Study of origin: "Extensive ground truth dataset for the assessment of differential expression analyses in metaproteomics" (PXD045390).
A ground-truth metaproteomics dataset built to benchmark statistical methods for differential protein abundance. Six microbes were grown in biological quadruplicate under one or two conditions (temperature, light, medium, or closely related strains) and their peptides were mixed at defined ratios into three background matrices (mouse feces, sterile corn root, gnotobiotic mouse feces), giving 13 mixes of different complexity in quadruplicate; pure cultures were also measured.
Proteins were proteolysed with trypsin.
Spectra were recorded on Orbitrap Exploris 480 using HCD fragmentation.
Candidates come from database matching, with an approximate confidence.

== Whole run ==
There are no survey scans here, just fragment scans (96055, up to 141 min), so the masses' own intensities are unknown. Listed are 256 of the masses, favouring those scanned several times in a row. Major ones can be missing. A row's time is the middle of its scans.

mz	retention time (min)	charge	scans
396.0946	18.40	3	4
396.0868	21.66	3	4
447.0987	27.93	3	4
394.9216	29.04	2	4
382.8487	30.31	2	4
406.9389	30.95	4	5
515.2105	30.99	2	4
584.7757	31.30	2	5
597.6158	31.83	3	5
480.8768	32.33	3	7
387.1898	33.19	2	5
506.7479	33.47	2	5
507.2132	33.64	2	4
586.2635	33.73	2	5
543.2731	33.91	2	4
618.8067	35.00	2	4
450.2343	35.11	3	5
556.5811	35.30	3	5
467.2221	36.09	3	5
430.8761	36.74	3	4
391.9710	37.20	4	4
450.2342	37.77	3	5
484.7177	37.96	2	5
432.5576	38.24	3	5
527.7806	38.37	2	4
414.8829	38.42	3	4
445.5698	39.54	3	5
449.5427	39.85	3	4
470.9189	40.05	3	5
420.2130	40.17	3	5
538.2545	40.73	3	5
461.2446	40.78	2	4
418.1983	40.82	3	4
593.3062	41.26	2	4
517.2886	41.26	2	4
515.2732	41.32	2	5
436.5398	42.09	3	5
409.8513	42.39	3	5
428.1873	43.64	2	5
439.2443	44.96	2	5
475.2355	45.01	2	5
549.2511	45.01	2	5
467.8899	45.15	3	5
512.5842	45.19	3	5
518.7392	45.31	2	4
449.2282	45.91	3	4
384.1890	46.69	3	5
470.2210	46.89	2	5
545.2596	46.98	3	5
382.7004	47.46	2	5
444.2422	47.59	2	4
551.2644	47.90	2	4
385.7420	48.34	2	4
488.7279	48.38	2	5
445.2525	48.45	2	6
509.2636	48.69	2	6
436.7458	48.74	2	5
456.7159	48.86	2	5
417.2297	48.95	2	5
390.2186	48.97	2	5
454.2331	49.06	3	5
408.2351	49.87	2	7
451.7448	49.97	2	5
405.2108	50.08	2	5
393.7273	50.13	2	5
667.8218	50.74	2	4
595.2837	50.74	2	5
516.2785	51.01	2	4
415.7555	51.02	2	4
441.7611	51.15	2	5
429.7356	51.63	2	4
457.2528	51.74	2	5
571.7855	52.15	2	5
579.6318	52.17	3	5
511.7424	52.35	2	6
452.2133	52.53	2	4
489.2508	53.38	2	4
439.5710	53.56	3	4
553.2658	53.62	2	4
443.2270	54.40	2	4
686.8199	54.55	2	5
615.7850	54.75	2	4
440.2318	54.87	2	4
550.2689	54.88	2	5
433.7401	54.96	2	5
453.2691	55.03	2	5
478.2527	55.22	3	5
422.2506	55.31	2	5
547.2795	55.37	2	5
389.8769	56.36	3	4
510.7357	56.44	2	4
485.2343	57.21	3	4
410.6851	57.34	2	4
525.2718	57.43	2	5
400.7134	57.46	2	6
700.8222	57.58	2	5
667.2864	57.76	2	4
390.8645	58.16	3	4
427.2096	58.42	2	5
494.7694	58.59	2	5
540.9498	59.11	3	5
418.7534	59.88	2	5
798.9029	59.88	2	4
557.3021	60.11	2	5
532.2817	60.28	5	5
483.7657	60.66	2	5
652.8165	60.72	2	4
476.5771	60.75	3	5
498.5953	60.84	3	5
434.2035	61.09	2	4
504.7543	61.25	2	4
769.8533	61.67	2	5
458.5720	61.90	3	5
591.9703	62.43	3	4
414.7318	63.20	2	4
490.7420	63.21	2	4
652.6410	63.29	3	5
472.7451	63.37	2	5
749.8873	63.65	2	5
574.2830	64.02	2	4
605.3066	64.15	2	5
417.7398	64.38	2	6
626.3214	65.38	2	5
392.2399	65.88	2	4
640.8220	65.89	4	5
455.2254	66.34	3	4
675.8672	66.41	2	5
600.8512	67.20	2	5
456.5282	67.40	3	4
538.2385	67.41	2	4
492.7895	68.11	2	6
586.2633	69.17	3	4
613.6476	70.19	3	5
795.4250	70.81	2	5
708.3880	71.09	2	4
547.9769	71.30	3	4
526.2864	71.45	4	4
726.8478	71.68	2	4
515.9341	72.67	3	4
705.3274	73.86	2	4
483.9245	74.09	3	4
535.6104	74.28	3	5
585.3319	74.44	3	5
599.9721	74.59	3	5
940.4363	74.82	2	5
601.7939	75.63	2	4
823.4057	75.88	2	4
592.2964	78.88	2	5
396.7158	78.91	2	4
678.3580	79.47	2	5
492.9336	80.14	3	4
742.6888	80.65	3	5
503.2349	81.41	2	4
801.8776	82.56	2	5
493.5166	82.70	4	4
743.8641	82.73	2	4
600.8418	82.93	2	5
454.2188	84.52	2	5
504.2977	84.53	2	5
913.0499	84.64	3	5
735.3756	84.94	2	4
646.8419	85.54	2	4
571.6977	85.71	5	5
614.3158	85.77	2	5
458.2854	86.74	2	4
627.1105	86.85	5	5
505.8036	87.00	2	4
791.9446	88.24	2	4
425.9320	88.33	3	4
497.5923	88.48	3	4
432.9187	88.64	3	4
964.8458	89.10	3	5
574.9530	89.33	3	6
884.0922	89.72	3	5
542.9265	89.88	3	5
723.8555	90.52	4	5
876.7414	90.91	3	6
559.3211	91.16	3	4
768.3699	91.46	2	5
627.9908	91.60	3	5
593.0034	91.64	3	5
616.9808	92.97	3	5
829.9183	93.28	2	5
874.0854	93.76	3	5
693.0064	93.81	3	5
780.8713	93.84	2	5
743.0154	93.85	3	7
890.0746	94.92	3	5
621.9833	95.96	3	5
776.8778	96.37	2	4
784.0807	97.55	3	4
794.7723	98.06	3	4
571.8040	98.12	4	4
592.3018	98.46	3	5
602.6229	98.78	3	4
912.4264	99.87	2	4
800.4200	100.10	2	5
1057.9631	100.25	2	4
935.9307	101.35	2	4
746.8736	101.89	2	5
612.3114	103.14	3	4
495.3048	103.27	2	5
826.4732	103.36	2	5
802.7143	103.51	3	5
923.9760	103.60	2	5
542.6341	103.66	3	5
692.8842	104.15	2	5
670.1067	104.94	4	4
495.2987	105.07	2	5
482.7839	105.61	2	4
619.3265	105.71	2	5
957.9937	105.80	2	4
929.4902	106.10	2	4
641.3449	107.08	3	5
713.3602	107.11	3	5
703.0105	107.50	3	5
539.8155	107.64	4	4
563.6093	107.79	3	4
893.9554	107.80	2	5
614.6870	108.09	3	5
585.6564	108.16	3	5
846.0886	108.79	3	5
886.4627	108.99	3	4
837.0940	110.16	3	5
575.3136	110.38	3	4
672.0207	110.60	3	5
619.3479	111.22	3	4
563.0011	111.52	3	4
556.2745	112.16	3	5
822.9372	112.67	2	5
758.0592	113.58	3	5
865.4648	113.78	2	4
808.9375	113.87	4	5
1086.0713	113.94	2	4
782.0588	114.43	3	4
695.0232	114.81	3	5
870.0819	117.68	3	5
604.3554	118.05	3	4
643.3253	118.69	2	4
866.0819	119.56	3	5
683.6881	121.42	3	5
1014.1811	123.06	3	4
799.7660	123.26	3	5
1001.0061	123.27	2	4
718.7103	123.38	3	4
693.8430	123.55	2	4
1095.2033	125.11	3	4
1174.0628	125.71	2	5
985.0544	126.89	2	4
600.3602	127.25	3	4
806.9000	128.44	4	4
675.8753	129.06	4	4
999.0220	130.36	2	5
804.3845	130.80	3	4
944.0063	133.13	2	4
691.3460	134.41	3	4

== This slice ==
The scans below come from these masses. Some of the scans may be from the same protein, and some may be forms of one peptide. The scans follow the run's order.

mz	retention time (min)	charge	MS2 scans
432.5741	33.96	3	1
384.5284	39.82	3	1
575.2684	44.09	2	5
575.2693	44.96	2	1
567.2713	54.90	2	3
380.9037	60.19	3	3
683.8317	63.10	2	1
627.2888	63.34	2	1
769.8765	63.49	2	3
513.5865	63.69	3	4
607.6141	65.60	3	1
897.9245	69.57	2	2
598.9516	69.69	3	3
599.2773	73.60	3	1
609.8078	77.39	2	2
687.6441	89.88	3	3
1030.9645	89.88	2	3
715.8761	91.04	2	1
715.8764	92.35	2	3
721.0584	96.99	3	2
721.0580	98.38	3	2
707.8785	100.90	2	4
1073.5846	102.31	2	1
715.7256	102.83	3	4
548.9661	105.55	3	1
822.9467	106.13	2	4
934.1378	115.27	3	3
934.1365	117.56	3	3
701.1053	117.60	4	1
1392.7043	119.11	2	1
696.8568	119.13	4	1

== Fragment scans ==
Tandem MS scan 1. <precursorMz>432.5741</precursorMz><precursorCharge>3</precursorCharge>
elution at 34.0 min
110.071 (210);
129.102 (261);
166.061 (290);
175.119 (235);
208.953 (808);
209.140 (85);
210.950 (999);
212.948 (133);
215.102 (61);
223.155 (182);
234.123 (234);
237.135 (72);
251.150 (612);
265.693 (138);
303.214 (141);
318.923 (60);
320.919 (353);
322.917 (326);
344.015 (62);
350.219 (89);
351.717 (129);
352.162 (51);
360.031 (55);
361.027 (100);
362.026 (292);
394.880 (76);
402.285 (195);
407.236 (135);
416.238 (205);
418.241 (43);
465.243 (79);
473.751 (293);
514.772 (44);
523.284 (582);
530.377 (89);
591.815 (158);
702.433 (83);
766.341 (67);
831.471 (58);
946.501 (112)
Fragment ions: 175.119 y1 | 303.214 y2 | 402.285 y3 | 530.377 y4 | 265.693 y4^2 | 702.433 y6 | 351.717 y6^2 | 831.471 y7 | 416.238 y7^2 | 946.501 y8 | 473.751 y8^2 | 523.284 y9^2 | 591.815 y10^2 | 394.880 y10^3 | 251.150 b2 | 350.219 b3 | 465.243 b4 | 766.341 b7 | 407.236 y7-H2O^2 | 514.772 y9-NH3^2 | 223.155 a2 | 209.140 internal HV-CO | 215.102 internal VD | 237.135 internal HV | 352.162 internal HVD | 110.071 Imm-H
Assignment: LHVDEGDKVKR 99%
Protein: DNA-directed RNA polymerase subunit beta' (rpoC, Q1MIE8, Rhizobium johnstonii)

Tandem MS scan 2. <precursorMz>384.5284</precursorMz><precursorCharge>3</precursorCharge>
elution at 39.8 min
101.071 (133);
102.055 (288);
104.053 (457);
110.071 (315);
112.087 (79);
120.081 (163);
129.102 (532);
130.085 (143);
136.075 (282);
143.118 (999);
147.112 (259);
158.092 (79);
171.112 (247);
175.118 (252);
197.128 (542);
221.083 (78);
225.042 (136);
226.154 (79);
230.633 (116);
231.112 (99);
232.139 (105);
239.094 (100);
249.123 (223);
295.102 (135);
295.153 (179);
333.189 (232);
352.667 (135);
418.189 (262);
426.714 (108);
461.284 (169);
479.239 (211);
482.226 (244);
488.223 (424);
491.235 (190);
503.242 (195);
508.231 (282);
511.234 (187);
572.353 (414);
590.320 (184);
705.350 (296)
Fragment ions: 175.118 y1 | 232.139 y2 | 333.189 y3 | 461.284 y4 | 590.320 y5 | 705.350 y6 | 426.714 y7^2 | 491.235 y8^2 | 171.112 b2 | 158.092 y1-NH3 | 482.226 y8-H2O^2 | 143.118 a2 | 102.055 Imm-E | 112.087 Imm-R-NH3 | 120.081 Imm-F
Assignment: AVEFDEKTGR 99%
Protein: DNA-directed RNA polymerase subunit beta' (rpoC, Q1MIE8, Rhizobium johnstonii)

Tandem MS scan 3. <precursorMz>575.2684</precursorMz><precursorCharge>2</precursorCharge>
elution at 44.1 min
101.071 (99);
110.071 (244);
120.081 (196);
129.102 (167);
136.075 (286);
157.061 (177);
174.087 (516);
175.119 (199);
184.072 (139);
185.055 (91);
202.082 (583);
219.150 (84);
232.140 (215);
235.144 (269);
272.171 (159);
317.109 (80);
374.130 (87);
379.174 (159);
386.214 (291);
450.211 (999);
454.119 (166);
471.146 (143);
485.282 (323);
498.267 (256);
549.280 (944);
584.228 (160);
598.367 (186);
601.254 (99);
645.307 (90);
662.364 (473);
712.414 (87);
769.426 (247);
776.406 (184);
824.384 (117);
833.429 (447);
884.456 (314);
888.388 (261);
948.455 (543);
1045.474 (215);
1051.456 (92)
Fragment ions: 175.119 y1 | 232.140 y2 | 379.174 y3 | 450.211 y4 | 549.280 y5 | 662.364 y6 | 776.406 y7 | 833.429 y8 | 948.455 y9 | 202.082 b2 | 317.109 b3 | 374.130 b4 | 601.254 b6 | 386.214 y4-CH4SO | 485.282 y5-CH4SO | 598.367 y6-CH4SO | 712.414 y7-CH4SO | 769.426 y8-CH4SO | 884.456 y9-CH4SO | 184.072 b2-H2O | 185.055 b2-NH3 | 471.146 b5-NH3 | 584.228 b6-NH3 | 174.087 a2
Assignment: NSDGNLVAM[Oxidation]GR 99%
Protein: DNA-directed RNA polymerase subunit beta' (rpoC, Q1MIE8, Rhizobium johnstonii)

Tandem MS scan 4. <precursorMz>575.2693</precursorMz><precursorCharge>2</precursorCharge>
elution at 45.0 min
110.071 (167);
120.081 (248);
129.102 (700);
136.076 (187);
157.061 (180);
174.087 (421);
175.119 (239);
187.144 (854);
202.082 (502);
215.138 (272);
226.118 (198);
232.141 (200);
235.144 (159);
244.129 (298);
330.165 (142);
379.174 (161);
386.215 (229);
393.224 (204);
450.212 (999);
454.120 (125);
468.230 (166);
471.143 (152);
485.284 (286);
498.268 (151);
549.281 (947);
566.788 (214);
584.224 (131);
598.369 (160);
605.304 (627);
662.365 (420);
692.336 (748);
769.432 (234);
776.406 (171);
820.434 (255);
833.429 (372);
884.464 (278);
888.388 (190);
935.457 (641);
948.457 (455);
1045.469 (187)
The same precursor as scan 3. The peaks in common include that scan's y2, y3, y4, y5, y6, y7, y8 and y9.
Fragment ions: 175.119 y1 | 232.141 y2 | 379.174 y3 | 450.212 y4 | 549.281 y5 | 662.365 y6 | 776.406 y7 | 833.429 y8 | 948.457 y9 | 202.082 b2 | 386.215 y4-CH4SO | 485.284 y5-CH4SO | 598.369 y6-CH4SO | 769.432 y8-CH4SO | 471.143 b5-NH3 | 174.087 a2
Assignment: NSDGNLVAM[Oxidation]GR 99%
Protein: DNA-directed RNA polymerase subunit beta' (rpoC, Q1MIE8, Rhizobium johnstonii)
Probably co-isolated: TLDKSPDAFR, charge 2, m/z 575.30; its peaks: 215.138 b2 | 330.165 b3 | 393.224 y3 | 605.304 y5 | 692.336 y6 | 820.434 y7 | 935.457 y8

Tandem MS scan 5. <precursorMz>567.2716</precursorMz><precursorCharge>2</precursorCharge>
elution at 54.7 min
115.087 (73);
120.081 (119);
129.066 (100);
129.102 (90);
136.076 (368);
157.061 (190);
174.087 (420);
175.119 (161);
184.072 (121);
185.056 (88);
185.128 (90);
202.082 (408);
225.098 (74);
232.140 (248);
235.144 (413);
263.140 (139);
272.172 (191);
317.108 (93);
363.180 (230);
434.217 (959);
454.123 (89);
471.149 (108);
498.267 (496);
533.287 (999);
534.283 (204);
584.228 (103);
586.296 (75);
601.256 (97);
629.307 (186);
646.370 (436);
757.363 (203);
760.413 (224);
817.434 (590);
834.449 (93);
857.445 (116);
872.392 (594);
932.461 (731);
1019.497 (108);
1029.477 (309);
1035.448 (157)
Compared with scan 3, this peptide measures about 15.99 Da lighter. Recurring here: that scan's b2, b3, b6, y1 and y2. Shifted by that mass: that scan's y3 to 363.180, y4 to 434.217, y5 to 533.287, y6 to 646.370, y7 to 760.413.
Fragment ions: 175.119 y1 | 232.140 y2 | 363.180 y3 | 434.217 y4 | 533.287 y5 | 646.370 y6 | 760.413 y7 | 817.434 y8 | 932.461 y9 | 1019.497 y10 | 202.082 b2 | 317.108 b3 | 601.256 b6 | 184.072 b2-H2O | 185.056 b2-NH3 | 471.149 b5-NH3 | 584.228 b6-NH3 | 174.087 a2
Assignment: NSDGNLVAMGR 99%
Protein: DNA-directed RNA polymerase subunit beta' (rpoC, Q1MIE8, Rhizobium johnstonii)

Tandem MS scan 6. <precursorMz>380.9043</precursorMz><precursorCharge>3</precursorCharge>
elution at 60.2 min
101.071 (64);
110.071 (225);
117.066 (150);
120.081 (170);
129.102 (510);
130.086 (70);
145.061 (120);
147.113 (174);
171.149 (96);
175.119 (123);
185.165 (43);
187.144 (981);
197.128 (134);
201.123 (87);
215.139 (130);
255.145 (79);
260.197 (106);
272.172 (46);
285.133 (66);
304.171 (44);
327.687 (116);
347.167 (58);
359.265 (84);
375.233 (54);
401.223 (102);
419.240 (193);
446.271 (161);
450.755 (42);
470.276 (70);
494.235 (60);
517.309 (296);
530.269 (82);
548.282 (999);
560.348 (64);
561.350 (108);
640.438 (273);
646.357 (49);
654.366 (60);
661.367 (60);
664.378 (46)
Fragment ions: 147.113 y1 | 260.197 y2 | 359.265 y3 | 640.438 y6 | 145.061 b2 | 129.102 y1-H2O | 130.086 y1-NH3 | 117.066 a2
Assignment: GSDLKPAIVIK 99%
Protein: DNA-directed RNA polymerase subunit beta' (rpoC, Q1MIE8, Rhizobium johnstonii)

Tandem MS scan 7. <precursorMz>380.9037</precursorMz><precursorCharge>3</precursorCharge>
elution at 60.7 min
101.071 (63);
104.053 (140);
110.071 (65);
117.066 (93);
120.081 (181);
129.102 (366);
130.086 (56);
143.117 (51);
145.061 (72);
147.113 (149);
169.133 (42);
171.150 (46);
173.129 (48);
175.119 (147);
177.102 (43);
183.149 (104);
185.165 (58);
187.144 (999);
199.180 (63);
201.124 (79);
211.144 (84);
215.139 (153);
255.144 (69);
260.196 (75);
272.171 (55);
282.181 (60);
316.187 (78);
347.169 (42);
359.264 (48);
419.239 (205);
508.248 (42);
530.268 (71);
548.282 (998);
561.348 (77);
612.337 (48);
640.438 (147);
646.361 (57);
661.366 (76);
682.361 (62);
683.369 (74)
Same precursor as scan 6 and at about the same time. Shared peaks include scan 6's b2, y1, y2, y3 and y6.
Fragment ions: 147.113 y1 | 260.196 y2 | 359.264 y3 | 640.438 y6 | 145.061 b2 | 129.102 y1-H2O | 130.086 y1-NH3 | 117.066 a2
Assignment: GSDLKPAIVIK 90%
Protein: DNA-directed RNA polymerase subunit beta' (rpoC, Q1MIE8, Rhizobium johnstonii)

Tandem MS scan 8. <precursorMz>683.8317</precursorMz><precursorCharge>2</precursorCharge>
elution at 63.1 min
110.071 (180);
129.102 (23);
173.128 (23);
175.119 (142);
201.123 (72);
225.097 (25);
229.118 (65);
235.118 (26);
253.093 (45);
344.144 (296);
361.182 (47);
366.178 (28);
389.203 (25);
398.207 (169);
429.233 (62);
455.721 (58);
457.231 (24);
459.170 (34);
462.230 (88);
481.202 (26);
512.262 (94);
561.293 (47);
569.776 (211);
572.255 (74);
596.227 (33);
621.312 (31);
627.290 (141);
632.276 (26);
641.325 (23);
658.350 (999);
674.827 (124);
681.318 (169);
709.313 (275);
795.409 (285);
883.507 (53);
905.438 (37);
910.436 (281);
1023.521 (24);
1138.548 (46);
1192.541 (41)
Fragment ions: 175.119 y1 | 361.182 y3 | 462.230 y4 | 561.293 y5 | 658.350 y6 | 795.409 y7 | 398.207 y7^2 | 910.436 y8 | 455.721 y8^2 | 1023.521 y9 | 512.262 y9^2 | 1138.548 y10 | 569.776 y10^2 | 627.290 y11^2 | 229.118 b2 | 344.144 b3 | 457.231 b4 | 572.255 b5 | 709.313 b6 | 905.438 b8 | 1192.541 b11 | 641.325 y6-NH3 | 389.203 y7-H2O^2 | 201.123 a2 | 429.233 a4 | 681.318 a6 | 674.827 precursor-H2O^2 | 225.097 internal DH-CO | 235.118 internal HP | 253.093 internal DH | 366.178 internal IDH | 459.170 internal DDID | 481.202 internal DIDH | 110.071 Imm-H
Assignment: LDDIDHPVTGER 99%
Protein: DNA-directed RNA polymerase subunit beta' (rpoC, Q1MIE8, Rhizobium johnstonii)

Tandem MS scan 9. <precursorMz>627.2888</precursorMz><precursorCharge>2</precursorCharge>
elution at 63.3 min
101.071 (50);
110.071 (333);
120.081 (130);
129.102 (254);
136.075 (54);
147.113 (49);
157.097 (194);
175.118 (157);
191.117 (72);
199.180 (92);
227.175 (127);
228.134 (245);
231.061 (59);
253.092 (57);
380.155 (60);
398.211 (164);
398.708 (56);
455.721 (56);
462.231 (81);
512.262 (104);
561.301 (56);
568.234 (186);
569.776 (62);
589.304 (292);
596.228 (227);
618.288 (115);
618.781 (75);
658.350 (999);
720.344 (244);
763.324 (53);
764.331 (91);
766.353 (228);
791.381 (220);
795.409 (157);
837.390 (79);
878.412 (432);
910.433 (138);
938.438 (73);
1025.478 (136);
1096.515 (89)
Compared with scan 8, this peptide measures about 113.09 Da lighter. Shared peaks include scan 8's y5, y6, y7, y7^2, y8, y8^2, y9^2 and y10^2. Shifted by that mass: scan 8's b3 to 231.061 (b2 here), b6 to 596.228 (b5 here).
Fragment ions: 175.118 y1 | 462.231 y4 | 561.301 y5 | 658.350 y6 | 795.409 y7 | 398.211 y7^2 | 910.433 y8 | 455.721 y8^2 | 512.262 y9^2 | 569.776 y10^2 | 231.061 b2 | 596.228 b5 | 568.234 a5 | 618.288 precursor-H2O^2 | 618.781 precursor-NH3^2 | 253.092 internal DH | 110.071 Imm-H
Assignment: DDIDHPVTGER 99%
Protein: DNA-directed RNA polymerase subunit beta' (rpoC, Q1MIE8, Rhizobium johnstonii)

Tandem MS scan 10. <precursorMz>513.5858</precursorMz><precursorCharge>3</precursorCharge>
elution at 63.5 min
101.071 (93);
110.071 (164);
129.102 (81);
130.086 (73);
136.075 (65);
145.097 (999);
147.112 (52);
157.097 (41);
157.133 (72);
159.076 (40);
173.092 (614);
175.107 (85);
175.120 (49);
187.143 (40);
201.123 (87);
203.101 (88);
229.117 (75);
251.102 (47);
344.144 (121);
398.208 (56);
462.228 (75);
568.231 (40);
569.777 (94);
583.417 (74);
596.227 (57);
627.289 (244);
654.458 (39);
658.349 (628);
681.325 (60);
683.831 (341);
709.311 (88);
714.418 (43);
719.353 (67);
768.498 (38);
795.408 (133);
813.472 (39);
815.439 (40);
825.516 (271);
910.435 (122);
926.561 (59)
Relative to scan 8, the neutral mass is about 172.09 Da heavier. The peaks in common include that scan's y1, y4, y6, y7, y7^2, y8, y10^2 and y11^2.
Fragment ions: 175.120 y1 | 462.228 y4 | 658.349 y6 | 795.408 y7 | 398.208 y7^2 | 910.435 y8 | 569.777 y10^2 | 627.289 y11^2 | 683.831 y12^2 | 719.353 y13^2 | 173.092 b2 | 145.097 a2 | 159.076 internal TG | 201.123 internal VT | 229.117 internal LD | 344.144 internal LDD | 110.071 Imm-H
Assignment: TALDDIDHPVTGER 99%
Protein: DNA-directed RNA polymerase subunit beta' (rpoC, Q1MIE8, Rhizobium johnstonii)
Probably co-isolated: TTGNAPILLK, charge 2, m/z 514.31; its peaks: 147.112 y1 | 203.101 b2 | 583.417 y5 | 768.498 y7 | 825.516 y8 | 926.561 y9

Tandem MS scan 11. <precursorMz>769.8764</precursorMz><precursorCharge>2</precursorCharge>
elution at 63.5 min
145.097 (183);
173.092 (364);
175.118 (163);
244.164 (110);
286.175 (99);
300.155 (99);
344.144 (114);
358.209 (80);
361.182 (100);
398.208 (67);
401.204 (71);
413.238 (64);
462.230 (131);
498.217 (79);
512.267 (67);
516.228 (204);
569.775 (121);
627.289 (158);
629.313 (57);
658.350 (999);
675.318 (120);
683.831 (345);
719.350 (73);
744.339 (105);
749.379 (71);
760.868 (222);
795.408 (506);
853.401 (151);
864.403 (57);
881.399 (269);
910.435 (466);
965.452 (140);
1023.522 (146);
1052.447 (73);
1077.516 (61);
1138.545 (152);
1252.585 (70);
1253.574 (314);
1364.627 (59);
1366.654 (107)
The same neutral mass as scan 10, at another charge and at about the same time. The peaks in common include that scan's y6, y7, y7^2, y8, y10^2, y11^2, y12^2 and y13^2.
Fragment ions: 175.118 y1 | 361.182 y3 | 462.230 y4 | 658.350 y6 | 795.408 y7 | 398.208 y7^2 | 910.435 y8 | 1023.522 y9 | 512.267 y9^2 | 1138.545 y10 | 569.775 y10^2 | 1253.574 y11 | 627.289 y11^2 | 1366.654 y12 | 683.831 y12^2 | 719.350 y13^2 | 173.092 b2 | 286.175 b3 | 401.204 b4 | 516.228 b5 | 629.313 b6 | 744.339 b7 | 881.399 b8 | 1077.516 b10 | 1364.627 b13 | 675.318 y12-NH3^2 | 498.217 b5-H2O | 145.097 a2 | 853.401 a8 | 760.868 precursor-H2O^2 | 300.155 internal ALD | 344.144 internal LDD
Assignment: TALDDIDHPVTGER 99%
Protein: DNA-directed RNA polymerase subunit beta' (rpoC, Q1MIE8, Rhizobium johnstonii)

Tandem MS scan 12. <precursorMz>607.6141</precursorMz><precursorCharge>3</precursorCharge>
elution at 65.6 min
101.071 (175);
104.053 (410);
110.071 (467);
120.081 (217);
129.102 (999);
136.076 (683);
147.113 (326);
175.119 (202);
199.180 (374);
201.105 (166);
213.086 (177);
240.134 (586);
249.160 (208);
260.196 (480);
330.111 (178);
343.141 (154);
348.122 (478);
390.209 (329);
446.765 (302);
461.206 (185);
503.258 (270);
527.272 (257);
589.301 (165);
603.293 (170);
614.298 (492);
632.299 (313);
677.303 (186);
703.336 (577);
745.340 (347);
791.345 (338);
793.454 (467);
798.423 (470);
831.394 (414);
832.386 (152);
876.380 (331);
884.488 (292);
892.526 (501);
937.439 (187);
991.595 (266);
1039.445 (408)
Fragment ions: 175.119 y1 | 390.209 y4 | 527.272 y5 | 614.298 y6 | 745.340 y7 | 876.380 y8 | 1039.445 y9 | 677.303 y12^2 | 791.345 y14^2 | 240.134 b2 | 343.141 internal PMN | 101.071 Imm-Q | 104.053 Imm-M | 110.071 Imm-H | 136.076 Imm-Y
Assignment: [Gln->pyro-Glu]-QKPMNSIYMMSHSGAR 99%
Protein: DNA-directed RNA polymerase subunit beta' (rpoC, Q1MIE8, Rhizobium johnstonii)

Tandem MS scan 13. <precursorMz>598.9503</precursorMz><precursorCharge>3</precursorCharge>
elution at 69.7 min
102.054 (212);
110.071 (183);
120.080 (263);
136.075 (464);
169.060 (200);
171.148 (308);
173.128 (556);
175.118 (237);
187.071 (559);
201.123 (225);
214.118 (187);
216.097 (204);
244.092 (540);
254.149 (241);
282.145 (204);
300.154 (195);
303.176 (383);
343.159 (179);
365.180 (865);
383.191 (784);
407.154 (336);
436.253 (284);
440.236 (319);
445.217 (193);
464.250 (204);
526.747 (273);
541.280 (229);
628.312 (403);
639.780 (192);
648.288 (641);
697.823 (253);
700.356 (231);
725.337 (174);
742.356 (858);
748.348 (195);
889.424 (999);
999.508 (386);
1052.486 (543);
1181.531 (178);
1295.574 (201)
Fragment ions: 175.118 y1 | 303.176 y3 | 440.236 y4 | 541.280 y5 | 628.312 y6 | 742.356 y7 | 889.424 y8 | 445.217 y8^2 | 1052.486 y9 | 526.747 y9^2 | 1181.531 y10 | 1295.574 y11 | 648.288 y11^2 | 697.823 y12^2 | 748.348 y13^2 | 187.071 b2 | 300.154 b3 | 639.780 y11-NH3^2 | 169.060 b2-H2O | 282.145 b3-H2O | 383.191 b4-H2O | 725.337 b7-H2O | 102.054 a1 | 173.128 internal TV-CO | 201.123 internal TV | 214.118 internal VN | 216.097 internal NE-CO | 244.092 internal NE | 343.159 internal VNE | 407.154 internal NEY | 110.071 Imm-H | 120.080 Imm-F | 136.075 Imm-Y
Assignment: EGLTVNEYFNSTHGAR 99%
Protein: DNA-directed RNA polymerase subunit beta' (rpoC, Q1MIE8, Rhizobium johnstonii)

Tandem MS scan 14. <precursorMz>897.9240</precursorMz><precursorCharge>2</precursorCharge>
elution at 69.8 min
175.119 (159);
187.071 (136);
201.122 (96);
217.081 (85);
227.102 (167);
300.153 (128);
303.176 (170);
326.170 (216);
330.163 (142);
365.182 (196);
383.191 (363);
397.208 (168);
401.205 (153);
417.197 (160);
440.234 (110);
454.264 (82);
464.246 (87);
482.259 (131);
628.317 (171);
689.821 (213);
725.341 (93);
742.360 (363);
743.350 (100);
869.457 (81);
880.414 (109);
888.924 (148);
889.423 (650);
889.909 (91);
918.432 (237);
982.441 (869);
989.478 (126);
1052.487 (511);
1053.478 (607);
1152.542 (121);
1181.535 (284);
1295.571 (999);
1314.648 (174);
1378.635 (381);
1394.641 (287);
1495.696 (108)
Same neutral mass as scan 13, at another charge and at about the same time. Shared peaks include that scan's y3, y4, y6, y7, y8, y9, y10 and y11.
Fragment ions: 175.119 y1 | 303.176 y3 | 440.234 y4 | 628.317 y6 | 742.360 y7 | 889.423 y8 | 1052.487 y9 | 1181.535 y10 | 1295.571 y11 | 1394.641 y12 | 1495.696 y13 | 187.071 b2 | 300.153 b3 | 401.205 b4 | 743.350 b7 | 1053.478 b9 | 383.191 b4-H2O | 482.259 b5-H2O | 725.341 b7-H2O | 888.924 precursor-H2O^2 | 201.122 internal TV
Assignment: EGLTVNEYFNSTHGAR 99%
Protein: DNA-directed RNA polymerase subunit beta' (rpoC, Q1MIE8, Rhizobium johnstonii)

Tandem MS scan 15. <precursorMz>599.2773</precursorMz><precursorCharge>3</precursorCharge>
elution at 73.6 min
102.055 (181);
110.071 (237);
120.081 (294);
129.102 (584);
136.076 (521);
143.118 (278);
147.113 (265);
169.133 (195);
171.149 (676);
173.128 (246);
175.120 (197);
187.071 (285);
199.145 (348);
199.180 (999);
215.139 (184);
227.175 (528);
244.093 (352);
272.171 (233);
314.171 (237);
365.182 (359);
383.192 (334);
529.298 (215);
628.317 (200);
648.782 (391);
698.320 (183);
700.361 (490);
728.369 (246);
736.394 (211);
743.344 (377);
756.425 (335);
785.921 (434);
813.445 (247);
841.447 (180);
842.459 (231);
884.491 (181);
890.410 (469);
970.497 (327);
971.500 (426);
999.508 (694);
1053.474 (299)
Relative to scan 14, the neutral mass is about 0.98 Da heavier. The peaks in common include that scan's b2, b7, b9, y1 and y6. Moved by the same mass: that scan's y8 to 890.410.
Fragment ions: 175.120 y1 | 628.317 y6 | 890.410 y8 | 648.782 y11^2 | 698.320 y12^2 | 187.071 b2 | 743.344 b7 | 1053.474 b9 | 383.192 b4-H2O | 102.055 a1 | 110.071 Imm-H | 120.081 Imm-F | 136.076 Imm-Y
Assignment: EGLTVNEYFN[Deamidated]STHGAR 98%
Protein: DNA-directed RNA polymerase subunit beta' (rpoC, Q1MIE8, Rhizobium johnstonii)

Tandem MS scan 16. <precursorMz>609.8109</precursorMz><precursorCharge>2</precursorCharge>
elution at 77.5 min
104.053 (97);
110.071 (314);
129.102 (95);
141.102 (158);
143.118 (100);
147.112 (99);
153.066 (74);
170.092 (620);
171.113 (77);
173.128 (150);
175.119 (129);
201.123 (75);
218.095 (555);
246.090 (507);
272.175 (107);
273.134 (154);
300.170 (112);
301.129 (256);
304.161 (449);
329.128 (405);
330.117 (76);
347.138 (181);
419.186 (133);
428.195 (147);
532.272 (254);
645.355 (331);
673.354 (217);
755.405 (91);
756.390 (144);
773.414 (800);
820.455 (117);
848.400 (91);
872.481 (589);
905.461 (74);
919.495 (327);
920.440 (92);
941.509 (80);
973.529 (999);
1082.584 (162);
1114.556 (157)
Fragment ions: 175.119 y1 | 304.161 y2 | 419.186 y3 | 532.272 y4 | 645.355 y5 | 773.414 y6 | 872.481 y7 | 973.529 y8 | 246.090 b2 | 347.138 b3 | 755.405 y6-H2O | 756.390 y6-NH3 | 329.128 b3-H2O | 428.195 b4-H2O | 218.095 a2 | 173.128 internal TV-CO | 201.123 internal TV | 104.053 Imm-M
Assignment: NMTVQILDER 99%
Protein: DNA-directed RNA polymerase subunit beta' (rpoC, Q1MIE8, Rhizobium johnstonii)

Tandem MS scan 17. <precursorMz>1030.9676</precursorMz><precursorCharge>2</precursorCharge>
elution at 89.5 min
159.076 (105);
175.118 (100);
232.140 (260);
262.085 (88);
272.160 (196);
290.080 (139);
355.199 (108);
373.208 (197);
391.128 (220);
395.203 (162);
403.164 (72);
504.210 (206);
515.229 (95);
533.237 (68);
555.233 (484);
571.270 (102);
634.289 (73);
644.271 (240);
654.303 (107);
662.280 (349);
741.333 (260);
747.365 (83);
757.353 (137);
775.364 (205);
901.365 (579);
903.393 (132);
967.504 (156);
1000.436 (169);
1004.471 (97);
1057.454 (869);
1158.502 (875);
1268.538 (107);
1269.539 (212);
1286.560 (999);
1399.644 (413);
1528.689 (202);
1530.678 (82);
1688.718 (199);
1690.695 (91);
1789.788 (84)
Fragment ions: 175.118 y1 | 232.140 y2 | 395.203 y3 | 555.233 y4 | 654.303 y5 | 741.333 y6 | 901.365 y7 | 1000.436 y8 | 1057.454 y9 | 1158.502 y10 | 1286.560 y11 | 1399.644 y12 | 1528.689 y13 | 1688.718 y14 | 159.076 b2 | 272.160 b3 | 373.208 b4 | 533.237 b5 | 662.280 b6 | 775.364 b7 | 1004.471 b9 | 1269.539 y11-NH3 | 355.199 b4-H2O | 515.229 b5-H2O | 644.271 b6-H2O | 757.353 b7-H2O | 634.289 a6 | 747.365 a7 | 262.085 internal TC[Carbamidomethyl] | 290.080 internal C[Carbamidomethyl]E | 391.128 internal TC[Carbamidomethyl]E | 403.164 internal C[Carbamidomethyl]EI | 504.210 internal LTC[Carbamidomethyl]E
Assignment: SALTC[Carbamidomethyl]EIQTGVC[Carbamidomethyl]SVC[Carbamidomethyl]YGR 99%
Protein: DNA-directed RNA polymerase subunit beta' (rpoC, Q1MIE8, Rhizobium johnstonii)

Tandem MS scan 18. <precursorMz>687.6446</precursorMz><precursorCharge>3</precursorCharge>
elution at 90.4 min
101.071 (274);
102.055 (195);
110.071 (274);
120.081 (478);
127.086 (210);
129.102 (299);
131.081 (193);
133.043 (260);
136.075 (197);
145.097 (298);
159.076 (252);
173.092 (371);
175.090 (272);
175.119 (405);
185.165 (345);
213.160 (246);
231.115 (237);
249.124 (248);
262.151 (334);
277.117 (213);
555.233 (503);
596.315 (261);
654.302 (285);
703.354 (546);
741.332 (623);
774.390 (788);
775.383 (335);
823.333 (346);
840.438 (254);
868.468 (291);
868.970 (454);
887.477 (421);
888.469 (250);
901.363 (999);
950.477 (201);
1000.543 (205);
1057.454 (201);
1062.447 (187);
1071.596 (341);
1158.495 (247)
Same neutral mass as scan 17, in a different charge state. Recurring here: that scan's b2, y1, y4, y5, y6, y7, y9 and y10.
Fragment ions: 175.119 y1 | 555.233 y4 | 654.302 y5 | 741.332 y6 | 901.363 y7 | 1057.454 y9 | 1158.495 y10 | 159.076 b2 | 131.081 a2 | 101.071 Imm-Q | 102.055 Imm-E | 133.043 Imm-C(cam) | 136.075 Imm-Y
Assignment: SALTC[Carbamidomethyl]EIQTGVC[Carbamidomethyl]SVC[Carbamidomethyl]YGR 90%
Protein: DNA-directed RNA polymerase subunit beta' (rpoC, Q1MIE8, Rhizobium johnstonii)

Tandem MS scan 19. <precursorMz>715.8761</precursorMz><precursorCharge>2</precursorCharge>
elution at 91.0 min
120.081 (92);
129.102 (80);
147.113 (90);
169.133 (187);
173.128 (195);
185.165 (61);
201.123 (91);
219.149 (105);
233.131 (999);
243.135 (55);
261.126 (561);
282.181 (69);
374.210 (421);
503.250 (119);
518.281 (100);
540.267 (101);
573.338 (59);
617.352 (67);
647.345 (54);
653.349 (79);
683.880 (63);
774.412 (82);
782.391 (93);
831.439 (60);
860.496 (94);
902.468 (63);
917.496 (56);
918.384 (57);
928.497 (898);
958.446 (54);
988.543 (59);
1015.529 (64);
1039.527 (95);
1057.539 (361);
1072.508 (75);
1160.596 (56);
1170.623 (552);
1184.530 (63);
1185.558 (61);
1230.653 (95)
Fragment ions: 147.113 y1 | 518.281 y4 | 617.352 y5 | 831.439 y7 | 928.497 y8 | 1057.539 y9 | 1170.623 y10 | 261.126 b2 | 374.210 b3 | 503.250 b4 | 129.102 y1-H2O | 1039.527 y9-H2O | 233.131 a2 | 683.880 precursor-CH4SO^2 | 243.135 internal LE | 540.267 internal PDVVE | 653.349 internal PDVVEI
Assignment: M[Oxidation]ILEPDVVEIEK 99%
Protein: DNA-directed RNA polymerase subunit beta' (rpoC, Q1MIE8, Rhizobium johnstonii)
Probably co-isolated: IVEDM[Oxidation]ANEIVLQNSPVTTR, charge 3, m/z 715.70; its peaks: 573.338 y5 | 774.412 y7 | 902.468 y8 | 918.384 b8

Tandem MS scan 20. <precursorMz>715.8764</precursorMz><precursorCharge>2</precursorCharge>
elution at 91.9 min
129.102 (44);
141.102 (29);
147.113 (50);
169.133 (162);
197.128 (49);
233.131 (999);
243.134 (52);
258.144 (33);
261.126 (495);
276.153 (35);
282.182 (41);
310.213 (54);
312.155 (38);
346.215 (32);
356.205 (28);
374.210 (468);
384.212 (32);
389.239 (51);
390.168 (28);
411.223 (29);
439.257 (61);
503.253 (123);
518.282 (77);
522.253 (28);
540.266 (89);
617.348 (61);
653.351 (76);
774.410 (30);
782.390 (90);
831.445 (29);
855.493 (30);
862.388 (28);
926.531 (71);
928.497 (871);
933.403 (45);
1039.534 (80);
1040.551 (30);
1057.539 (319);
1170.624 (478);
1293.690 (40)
Same precursor as scan 19. Shared peaks include scan 19's b4, y1, y4, y5, y7, y8, y9 and y10.
Fragment ions: 147.113 y1 | 276.153 y2 | 389.239 y3 | 518.282 y4 | 617.348 y5 | 831.445 y7 | 928.497 y8 | 1057.539 y9 | 1170.624 y10 | 261.126 b2 | 374.210 b3 | 503.253 b4 | 129.102 y1-H2O | 258.144 y2-H2O | 1039.534 y9-H2O | 197.128 b2-CH4SO | 310.213 b3-CH4SO | 439.257 b4-CH4SO | 233.131 a2 | 346.215 a3 | 243.134 internal LE | 312.155 internal PDV | 411.223 internal PDVV | 540.266 internal PDVVE | 653.351 internal PDVVEI
Assignment: M[Oxidation]ILEPDVVEIEK 99%
Protein: DNA-directed RNA polymerase subunit beta' (rpoC, Q1MIE8, Rhizobium johnstonii)

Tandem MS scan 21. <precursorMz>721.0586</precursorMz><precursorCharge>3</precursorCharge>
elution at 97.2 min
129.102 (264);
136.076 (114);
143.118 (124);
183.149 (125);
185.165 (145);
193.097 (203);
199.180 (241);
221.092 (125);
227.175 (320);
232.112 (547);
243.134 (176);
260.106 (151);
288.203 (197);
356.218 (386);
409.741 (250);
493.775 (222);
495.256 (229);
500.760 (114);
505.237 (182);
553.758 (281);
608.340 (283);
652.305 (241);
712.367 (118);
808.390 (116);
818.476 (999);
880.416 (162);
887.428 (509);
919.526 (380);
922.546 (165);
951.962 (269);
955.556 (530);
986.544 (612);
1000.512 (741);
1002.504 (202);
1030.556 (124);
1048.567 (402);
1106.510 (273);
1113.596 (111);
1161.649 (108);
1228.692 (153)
Fragment ions: 495.256 y4 | 608.340 y5 | 818.476 y7 | 409.741 y7^2 | 919.526 y8 | 1048.567 y9 | 1161.649 y10 | 887.428 b9 | 1000.512 b10 | 500.760 b10^2 | 1113.596 b11 | 129.102 y1-H2O | 1030.556 y9-H2O | 143.118 a2 | 199.180 internal II-CO | 227.175 internal II | 243.134 internal EI | 356.218 internal EII
Assignment: GLM[Oxidation]AKPSGEIIETPIISNFK 90%
Protein: DNA-directed RNA polymerase subunit beta' (rpoC, Q1MIE8, Rhizobium johnstonii)

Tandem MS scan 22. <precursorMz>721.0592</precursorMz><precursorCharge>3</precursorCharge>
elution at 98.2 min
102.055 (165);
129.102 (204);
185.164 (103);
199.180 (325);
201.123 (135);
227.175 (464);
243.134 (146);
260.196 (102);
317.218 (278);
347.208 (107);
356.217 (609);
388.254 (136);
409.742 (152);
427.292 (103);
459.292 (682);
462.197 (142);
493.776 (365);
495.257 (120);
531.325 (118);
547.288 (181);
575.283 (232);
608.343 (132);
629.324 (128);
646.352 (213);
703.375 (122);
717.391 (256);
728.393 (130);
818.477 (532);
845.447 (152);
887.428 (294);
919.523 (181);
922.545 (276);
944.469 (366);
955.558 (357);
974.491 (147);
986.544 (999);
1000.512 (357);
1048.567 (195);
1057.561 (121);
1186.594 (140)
The same precursor as scan 21. Recurring here: scan 21's b9, b10, y4, y5, y7, y7^2, y8 and y9.
Fragment ions: 495.257 y4 | 608.343 y5 | 818.477 y7 | 409.742 y7^2 | 919.523 y8 | 1048.567 y9 | 887.428 b9 | 1000.512 b10 | 129.102 y1-H2O | 102.055 Imm-E
Assignment: GLM[Oxidation]AKPSGEIIETPIISNFK 90%
Protein: DNA-directed RNA polymerase subunit beta' (rpoC, Q1MIE8, Rhizobium johnstonii)
Probably co-isolated: RLETEVTDLEEQADALTAR, charge 3, m/z 720.70; its peaks: 531.325 y5 | 629.324 b5 | 646.352 y6 | 717.391 y7 | 728.393 b6 | 845.447 y8 | 944.469 b8 | 974.491 y9 | 1186.594 b10

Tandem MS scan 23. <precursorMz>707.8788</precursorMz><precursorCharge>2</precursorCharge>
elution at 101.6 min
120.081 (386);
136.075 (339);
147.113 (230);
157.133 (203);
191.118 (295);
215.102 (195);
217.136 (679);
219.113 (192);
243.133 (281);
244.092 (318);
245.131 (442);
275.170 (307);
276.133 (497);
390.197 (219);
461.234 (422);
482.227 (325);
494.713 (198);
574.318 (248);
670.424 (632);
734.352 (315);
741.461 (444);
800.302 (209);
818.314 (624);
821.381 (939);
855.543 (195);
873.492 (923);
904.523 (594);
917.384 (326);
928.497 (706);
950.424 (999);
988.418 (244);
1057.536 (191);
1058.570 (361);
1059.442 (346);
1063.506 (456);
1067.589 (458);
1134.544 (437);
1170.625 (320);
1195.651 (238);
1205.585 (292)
Relative to scan 19, the neutral mass is about 15.99 Da lighter. Recurring here: scan 19's y1, y8, y9 and y10. Shifted by that mass: that scan's b2 to 245.131.
Fragment ions: 147.113 y1 | 928.497 y8 | 1057.536 y9 | 1170.625 y10 | 245.131 b2 | 217.136 a2
Assignment: MILEPDVVEIEK 90% / AFGAYYAPLVSVR via the M+1 peak 5%
Protein: DNA-directed RNA polymerase subunit beta' (rpoC, Q1MIE8, Rhizobium johnstonii)
Probably co-isolated: VDGDSESQVAAIESC[Carbamidomethyl]IADGAK, charge 3, m/z 707.99; its peaks: 215.102 b2 | 275.170 y3 | 390.197 y4 | 461.234 y5 | 574.318 y6 | 734.352 y7 | 818.314 b8 | 821.381 y8 | 917.384 b9 | 950.424 y9 | 988.418 b10 | 1063.506 y10 | 1134.544 y11 | 1205.585 y12

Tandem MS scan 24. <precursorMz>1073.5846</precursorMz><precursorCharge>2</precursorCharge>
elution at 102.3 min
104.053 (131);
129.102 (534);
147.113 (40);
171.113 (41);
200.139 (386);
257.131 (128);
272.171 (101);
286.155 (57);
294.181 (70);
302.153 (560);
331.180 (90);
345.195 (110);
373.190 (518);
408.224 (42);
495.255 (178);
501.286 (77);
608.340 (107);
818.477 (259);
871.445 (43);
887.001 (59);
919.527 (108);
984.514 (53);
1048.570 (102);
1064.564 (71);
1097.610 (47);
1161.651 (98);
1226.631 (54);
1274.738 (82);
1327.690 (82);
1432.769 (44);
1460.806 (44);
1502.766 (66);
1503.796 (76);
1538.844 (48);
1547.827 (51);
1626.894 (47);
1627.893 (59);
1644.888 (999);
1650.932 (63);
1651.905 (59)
Fragment ions: 147.113 y1 | 294.181 y2 | 408.224 y3 | 495.255 y4 | 608.340 y5 | 818.477 y7 | 919.527 y8 | 1048.570 y9 | 1161.651 y10 | 1274.738 y11 | 1460.806 y13 | 1547.827 y14 | 1644.888 y15 | 887.001 y16^2 | 171.113 b2 | 302.153 b3 | 373.190 b4 | 501.286 b5 | 871.445 b9 | 984.514 b10 | 1097.610 b11 | 1226.631 b12 | 1327.690 b13 | 1650.932 b16 | 129.102 y1-H2O | 1626.894 y15-H2O | 345.195 a4 | 1064.564 precursor-NH3^2 | 200.139 internal AK | 331.180 internal MAK | 104.053 Imm-M | 1627.893 y15-H2O iso1
Assignment: GLMAKPSGEIIETPIISNFK via the M+1 peak 99%
Protein: DNA-directed RNA polymerase subunit beta' (rpoC, Q1MIE8, Rhizobium johnstonii)

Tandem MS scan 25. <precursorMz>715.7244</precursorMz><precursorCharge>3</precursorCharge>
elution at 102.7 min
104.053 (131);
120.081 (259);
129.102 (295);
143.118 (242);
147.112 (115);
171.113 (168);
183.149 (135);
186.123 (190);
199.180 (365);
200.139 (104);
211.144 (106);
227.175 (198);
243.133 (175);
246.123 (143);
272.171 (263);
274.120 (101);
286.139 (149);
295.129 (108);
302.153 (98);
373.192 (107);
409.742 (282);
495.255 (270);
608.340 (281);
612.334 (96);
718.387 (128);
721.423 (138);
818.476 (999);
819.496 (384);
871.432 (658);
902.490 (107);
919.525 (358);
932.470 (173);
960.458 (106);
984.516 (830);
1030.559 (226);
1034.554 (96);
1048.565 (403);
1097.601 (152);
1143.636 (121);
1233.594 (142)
Relative to scan 21, the neutral mass is about 16.00 Da lighter. The peaks in common include scan 21's y4, y5, y7, y7^2, y8 and y9. Moved by the same mass: scan 21's b9 to 871.432, b10 to 984.516, b11 to 1097.601.
Fragment ions: 147.112 y1 | 495.255 y4 | 608.340 y5 | 721.423 y6 | 818.476 y7 | 409.742 y7^2 | 919.525 y8 | 1048.565 y9 | 171.113 b2 | 302.153 b3 | 373.192 b4 | 871.432 b9 | 984.516 b10 | 1097.601 b11 | 129.102 y1-H2O | 902.490 y8-NH3 | 1030.559 y9-H2O | 1143.636 y10-H2O | 143.118 a2 | 183.149 internal PI-CO | 199.180 internal II-CO | 200.139 internal AK | 211.144 internal PI | 227.175 internal II | 243.133 internal EI | 104.053 Imm-M | 120.081 Imm-F
Assignment: GLMAKPSGEIIETPIISNFK 99%
Protein: DNA-directed RNA polymerase subunit beta' (rpoC, Q1MIE8, Rhizobium johnstonii)

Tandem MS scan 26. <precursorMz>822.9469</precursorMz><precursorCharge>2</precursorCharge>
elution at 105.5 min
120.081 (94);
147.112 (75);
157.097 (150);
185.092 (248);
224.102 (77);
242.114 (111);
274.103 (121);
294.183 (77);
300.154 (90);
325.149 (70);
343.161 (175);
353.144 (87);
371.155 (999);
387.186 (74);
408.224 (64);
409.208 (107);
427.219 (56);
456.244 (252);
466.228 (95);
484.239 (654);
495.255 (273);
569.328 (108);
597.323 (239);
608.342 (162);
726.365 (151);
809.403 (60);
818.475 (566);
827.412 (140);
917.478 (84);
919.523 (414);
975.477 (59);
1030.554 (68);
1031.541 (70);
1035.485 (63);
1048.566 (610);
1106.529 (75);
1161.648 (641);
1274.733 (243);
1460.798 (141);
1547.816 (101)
Relative to scan 25, this peptide measures about 500.27 Da lighter. Shared peaks include that scan's y1, y4, y5, y7, y8 and y9. Moved by the same mass: that scan's b9 to 371.155 (b4 here), b10 to 484.239 (b5 here), b11 to 597.323 (b6 here).
Fragment ions: 147.112 y1 | 294.183 y2 | 408.224 y3 | 495.255 y4 | 608.342 y5 | 818.475 y7 | 919.523 y8 | 1048.566 y9 | 1161.648 y10 | 1274.733 y11 | 1460.798 y13 | 1547.816 y14 | 185.092 b2 | 242.114 b3 | 371.155 b4 | 484.239 b5 | 597.323 b6 | 726.365 b7 | 827.412 b8 | 1030.554 y9-H2O | 1031.541 y9-NH3 | 224.102 b3-H2O | 353.144 b4-H2O | 466.228 b5-H2O | 809.403 b8-H2O | 157.097 a2 | 343.161 a4 | 456.244 a5 | 569.328 a6 | 274.103 internal SGE | 300.154 internal GEI | 387.186 internal SGEI | 120.081 Imm-F
Assignment: PSGEIIETPIISNFK 99%
Protein: DNA-directed RNA polymerase subunit beta' (rpoC, Q1MIE8, Rhizobium johnstonii)

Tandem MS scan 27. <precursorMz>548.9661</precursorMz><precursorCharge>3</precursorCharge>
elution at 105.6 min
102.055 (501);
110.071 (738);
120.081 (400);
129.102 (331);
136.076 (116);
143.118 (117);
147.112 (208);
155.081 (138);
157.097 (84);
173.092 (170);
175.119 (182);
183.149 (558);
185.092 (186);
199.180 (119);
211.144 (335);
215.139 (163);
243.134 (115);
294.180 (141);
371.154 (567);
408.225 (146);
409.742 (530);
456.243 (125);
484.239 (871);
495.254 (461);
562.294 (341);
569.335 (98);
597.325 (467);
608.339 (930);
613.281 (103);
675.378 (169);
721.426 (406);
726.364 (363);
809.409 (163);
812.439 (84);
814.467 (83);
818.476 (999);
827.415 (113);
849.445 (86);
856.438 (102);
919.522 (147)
Same neutral mass as scan 26, at another charge and at about the same time. Recurring here: that scan's b8, y1, y2, y3, y4, y5, y7 and y8.
Fragment ions: 147.112 y1 | 294.180 y2 | 408.225 y3 | 495.254 y4 | 608.339 y5 | 721.426 y6 | 818.476 y7 | 409.742 y7^2 | 919.522 y8 | 185.092 b2 | 371.154 b4 | 484.239 b5 | 597.325 b6 | 726.364 b7 | 827.415 b8 | 129.102 y1-H2O | 809.409 b8-H2O | 157.097 a2 | 456.243 a5 | 183.149 internal PI-CO | 211.144 internal PI | 215.139 internal EI-CO | 243.134 internal EI | 102.055 Imm-E | 120.081 Imm-F
Assignment: PSGEIIETPIISNFK 99%
Protein: DNA-directed RNA polymerase subunit beta' (rpoC, Q1MIE8, Rhizobium johnstonii)

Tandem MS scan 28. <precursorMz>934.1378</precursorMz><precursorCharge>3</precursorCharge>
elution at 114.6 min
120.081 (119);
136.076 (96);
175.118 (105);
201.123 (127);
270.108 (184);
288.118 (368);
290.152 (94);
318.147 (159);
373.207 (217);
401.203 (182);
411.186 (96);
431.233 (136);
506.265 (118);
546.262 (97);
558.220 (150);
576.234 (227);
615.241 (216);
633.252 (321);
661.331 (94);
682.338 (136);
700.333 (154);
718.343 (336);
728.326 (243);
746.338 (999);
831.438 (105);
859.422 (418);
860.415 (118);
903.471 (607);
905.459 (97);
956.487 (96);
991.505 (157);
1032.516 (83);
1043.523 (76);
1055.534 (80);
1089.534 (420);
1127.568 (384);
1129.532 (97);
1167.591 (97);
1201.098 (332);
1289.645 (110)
Fragment ions: 175.118 y1 | 903.471 y8 | 1032.516 y9 | 1089.534 y10 | 1289.645 y12 | 991.505 y20-NH3^2 | 1055.534 y21-H2O^2
Assignment: GTPVNM[Oxidation]GEAVGVIAAQSIGEPGTQLTMR 60%
Protein: DNA-directed RNA polymerase subunit beta' (rpoC, Q1MIE8, Rhizobium johnstonii), if the peptide is right

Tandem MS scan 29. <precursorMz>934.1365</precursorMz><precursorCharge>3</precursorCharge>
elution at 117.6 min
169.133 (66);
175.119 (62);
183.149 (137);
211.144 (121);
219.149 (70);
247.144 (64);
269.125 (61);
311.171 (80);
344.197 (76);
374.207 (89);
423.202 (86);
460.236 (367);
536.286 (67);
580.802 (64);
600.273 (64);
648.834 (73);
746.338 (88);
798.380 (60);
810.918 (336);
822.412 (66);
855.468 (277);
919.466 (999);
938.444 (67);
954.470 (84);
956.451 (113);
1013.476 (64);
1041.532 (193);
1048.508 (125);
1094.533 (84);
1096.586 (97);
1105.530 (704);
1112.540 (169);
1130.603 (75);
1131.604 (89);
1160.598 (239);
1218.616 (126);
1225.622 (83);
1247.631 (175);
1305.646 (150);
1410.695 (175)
Fragment ions: 175.119 y1 | 423.202 y3 | 536.286 y4 | 822.412 y7 | 919.466 y8 | 460.236 y8^2 | 1048.508 y9 | 1105.530 y10 | 1218.616 y11 | 1305.646 y12 | 956.451 b10 | 1013.476 b11 | 1112.540 b12 | 1225.622 b13 | 855.468 y8-CH4SO | 1041.532 y10-CH4SO | 938.444 b10-H2O | 1094.533 b12-H2O | 311.171 internal PVN
Assignment: GTPVNMGEAVGVIAAQSIGEPGTQLTM[Oxidation]R 99%
Protein: DNA-directed RNA polymerase subunit beta' (rpoC, Q1MIE8, Rhizobium johnstonii)
Probably co-isolated: VFPIYSPM[Oxidation]IESVDVVR, charge 2, m/z 933.99; its peaks: 247.144 b2 | 344.197 b3 | 1160.598 y10 | 1247.631 y11 | 1410.695 y12

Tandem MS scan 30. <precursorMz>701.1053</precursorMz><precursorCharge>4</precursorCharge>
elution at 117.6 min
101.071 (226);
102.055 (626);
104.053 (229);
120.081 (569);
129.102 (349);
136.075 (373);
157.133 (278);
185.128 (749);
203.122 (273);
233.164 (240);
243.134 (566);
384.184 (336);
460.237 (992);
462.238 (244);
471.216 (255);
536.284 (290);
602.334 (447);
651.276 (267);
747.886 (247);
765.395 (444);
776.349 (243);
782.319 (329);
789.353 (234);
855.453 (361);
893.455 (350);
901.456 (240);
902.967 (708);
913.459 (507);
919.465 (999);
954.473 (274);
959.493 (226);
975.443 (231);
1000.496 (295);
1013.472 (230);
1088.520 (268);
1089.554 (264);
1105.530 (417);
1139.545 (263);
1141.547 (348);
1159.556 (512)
Fragment ions: 536.284 y4 | 765.395 y6 | 919.465 y8 | 460.237 y8^2 | 1105.530 y10 | 1013.472 b11 | 901.456 y8-H2O | 384.184 internal PGTQ | 101.071 Imm-Q | 102.055 Imm-E | 104.053 Imm-M
Assignment: GTPVNMGEAVGVIAAQSIGEPGTQLTM[Oxidation]R via the M+1 peak 60%
Protein: DNA-directed RNA polymerase subunit beta' (rpoC, Q1MIE8, Rhizobium johnstonii), if the peptide is right

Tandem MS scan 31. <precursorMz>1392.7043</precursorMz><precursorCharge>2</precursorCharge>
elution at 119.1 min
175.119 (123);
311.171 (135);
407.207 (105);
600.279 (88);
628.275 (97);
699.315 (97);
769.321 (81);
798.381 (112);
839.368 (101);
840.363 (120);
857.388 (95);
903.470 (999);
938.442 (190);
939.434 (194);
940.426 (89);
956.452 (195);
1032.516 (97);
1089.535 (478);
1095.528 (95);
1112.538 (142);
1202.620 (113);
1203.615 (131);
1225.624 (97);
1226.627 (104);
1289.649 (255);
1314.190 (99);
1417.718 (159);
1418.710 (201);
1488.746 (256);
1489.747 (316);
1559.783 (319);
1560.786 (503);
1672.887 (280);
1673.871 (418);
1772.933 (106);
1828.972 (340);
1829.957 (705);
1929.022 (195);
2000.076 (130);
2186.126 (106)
Against scan 29, this peptide measures about 15.99 Da lighter. Shared peaks include that scan's b10, b12, b13 and y1. Shifted by that mass: scan 29's y3 to 407.207, y8 to 903.470, y9 to 1032.516, y10 to 1089.535, y11 to 1202.620.
Fragment ions: 175.119 y1 | 407.207 y3 | 903.470 y8 | 1032.516 y9 | 1089.535 y10 | 1202.620 y11 | 1289.649 y12 | 1417.718 y13 | 1488.746 y14 | 1559.783 y15 | 1672.887 y16 | 1828.972 y18 | 600.279 b6 | 857.388 b9 | 956.452 b10 | 1112.538 b12 | 1225.624 b13 | 769.321 b8-NH3 | 839.368 b9-H2O | 840.363 b9-NH3 | 938.442 b10-H2O | 939.434 b10-NH3 | 311.171 internal PVN | 628.275 internal PVNMGE | 1203.615 y11 iso1 | 1226.627 b13 iso1 | 1418.710 y13 iso1 | 1489.747 y14 iso1 | 1560.786 y15 iso1
Assignment: GTPVNMGEAVGVIAAQSIGEPGTQLTMR 99%
Protein: DNA-directed RNA polymerase subunit beta' (rpoC, Q1MIE8, Rhizobium johnstonii)

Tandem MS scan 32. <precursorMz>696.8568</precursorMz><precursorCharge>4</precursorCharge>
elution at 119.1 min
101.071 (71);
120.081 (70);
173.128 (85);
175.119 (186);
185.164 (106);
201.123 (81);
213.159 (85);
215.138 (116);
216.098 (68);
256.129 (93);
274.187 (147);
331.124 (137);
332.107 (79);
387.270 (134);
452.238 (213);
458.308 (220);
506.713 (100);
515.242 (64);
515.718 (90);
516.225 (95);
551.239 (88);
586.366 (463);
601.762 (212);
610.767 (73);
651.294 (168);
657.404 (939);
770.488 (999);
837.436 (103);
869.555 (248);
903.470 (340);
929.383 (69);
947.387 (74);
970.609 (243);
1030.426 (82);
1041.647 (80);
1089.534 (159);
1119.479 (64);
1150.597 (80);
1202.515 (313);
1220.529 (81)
The same neutral mass as scan 31, at another charge and at about the same time. Recurring here: that scan's y1, y8 and y10.
Fragment ions: 175.119 y1 | 903.470 y8 | 452.238 y8^2 | 1089.534 y10 | 256.129 b3 | 101.071 Imm-Q
Assignment: GTPVNMGEAVGVIAAQSIGEPGTQLTMR 60%
Protein: DNA-directed RNA polymerase subunit beta' (rpoC, Q1MIE8, Rhizobium johnstonii), if the peptide is right
Probably co-isolated: TNDIAGDGTTTATVLAQAIVR, charge 3, m/z 696.70; its peaks: 216.098 b2 | 274.187 y2 | 331.124 b3 | 387.270 y3 | 458.308 y4 | 515.242 b5 | 586.366 y5 | 657.404 y6 | 770.488 y7 | 869.555 y8 | 970.609 y9

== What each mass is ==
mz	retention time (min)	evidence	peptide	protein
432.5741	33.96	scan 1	LHVDEGDKVKR	rpoC
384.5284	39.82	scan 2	AVEFDEKTGR	rpoC
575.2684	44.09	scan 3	NSDGNLVAM[Oxidation]GR	rpoC
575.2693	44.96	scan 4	NSDGNLVAM[Oxidation]GR	rpoC
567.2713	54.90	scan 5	NSDGNLVAMGR	rpoC
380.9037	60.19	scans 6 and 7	GSDLKPAIVIK	rpoC
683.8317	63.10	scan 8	LDDIDHPVTGER	rpoC
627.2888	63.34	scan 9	DDIDHPVTGER	rpoC
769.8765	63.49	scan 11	TALDDIDHPVTGER	rpoC
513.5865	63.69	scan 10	TALDDIDHPVTGER	rpoC
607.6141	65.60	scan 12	[Gln->pyro-Glu]-QKPMNSIYMMSHSGAR	rpoC
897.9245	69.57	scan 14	EGLTVNEYFNSTHGAR	rpoC
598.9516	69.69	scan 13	EGLTVNEYFNSTHGAR	rpoC
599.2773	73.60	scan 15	EGLTVNEYFN[Deamidated]STHGAR	rpoC
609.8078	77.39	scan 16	NMTVQILDER	rpoC
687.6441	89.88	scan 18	SALTC[Carbamidomethyl]EIQTGVC[Carbamidomethyl]SVC[Carbamidomethyl]YGR	rpoC
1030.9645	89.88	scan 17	SALTC[Carbamidomethyl]EIQTGVC[Carbamidomethyl]SVC[Carbamidomethyl]YGR	rpoC
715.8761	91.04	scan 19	M[Oxidation]ILEPDVVEIEK	rpoC
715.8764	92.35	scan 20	M[Oxidation]ILEPDVVEIEK	rpoC
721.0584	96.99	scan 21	GLM[Oxidation]AKPSGEIIETPIISNFK	rpoC
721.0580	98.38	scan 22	GLM[Oxidation]AKPSGEIIETPIISNFK	rpoC
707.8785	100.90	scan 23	MILEPDVVEIEK	rpoC
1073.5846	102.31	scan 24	GLMAKPSGEIIETPIISNFK via the M+1 peak	rpoC
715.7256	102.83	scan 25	GLMAKPSGEIIETPIISNFK	rpoC
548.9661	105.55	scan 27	PSGEIIETPIISNFK	rpoC
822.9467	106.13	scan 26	PSGEIIETPIISNFK	rpoC
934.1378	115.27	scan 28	GTPVNM[Oxidation]GEAVGVIAAQSIGEPGTQLTMR (uncertain)	rpoC, if the peptide is right
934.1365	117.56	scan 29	GTPVNMGEAVGVIAAQSIGEPGTQLTM[Oxidation]R	rpoC
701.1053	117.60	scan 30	GTPVNMGEAVGVIAAQSIGEPGTQLTM[Oxidation]R via the M+1 peak (uncertain)	rpoC, if the peptide is right
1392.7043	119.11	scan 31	GTPVNMGEAVGVIAAQSIGEPGTQLTMR	rpoC
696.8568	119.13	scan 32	GTPVNMGEAVGVIAAQSIGEPGTQLTMR (uncertain)	rpoC, if the peptide is right

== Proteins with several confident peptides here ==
- Scans 1, 2, 3, 4, 5, 6, 7, 8, 9, 10, 11, 12, 13, 14, 15, 16, 17, 18, 19, 20, 21, 22, 23, 24, 25, 26, 27, 29 and 31: 15 peptides of DNA-directed RNA polymerase subunit beta' (rpoC, Q1MIE8, Rhizobium johnstonii). These scans cover residues 703-728, 742-777, 840-853, 860-871, 881-898, 903-930, 964-984, 999-1009 and 1066-1076 of its 1402 residues. Scans 28, 30 and 32 may belong here too.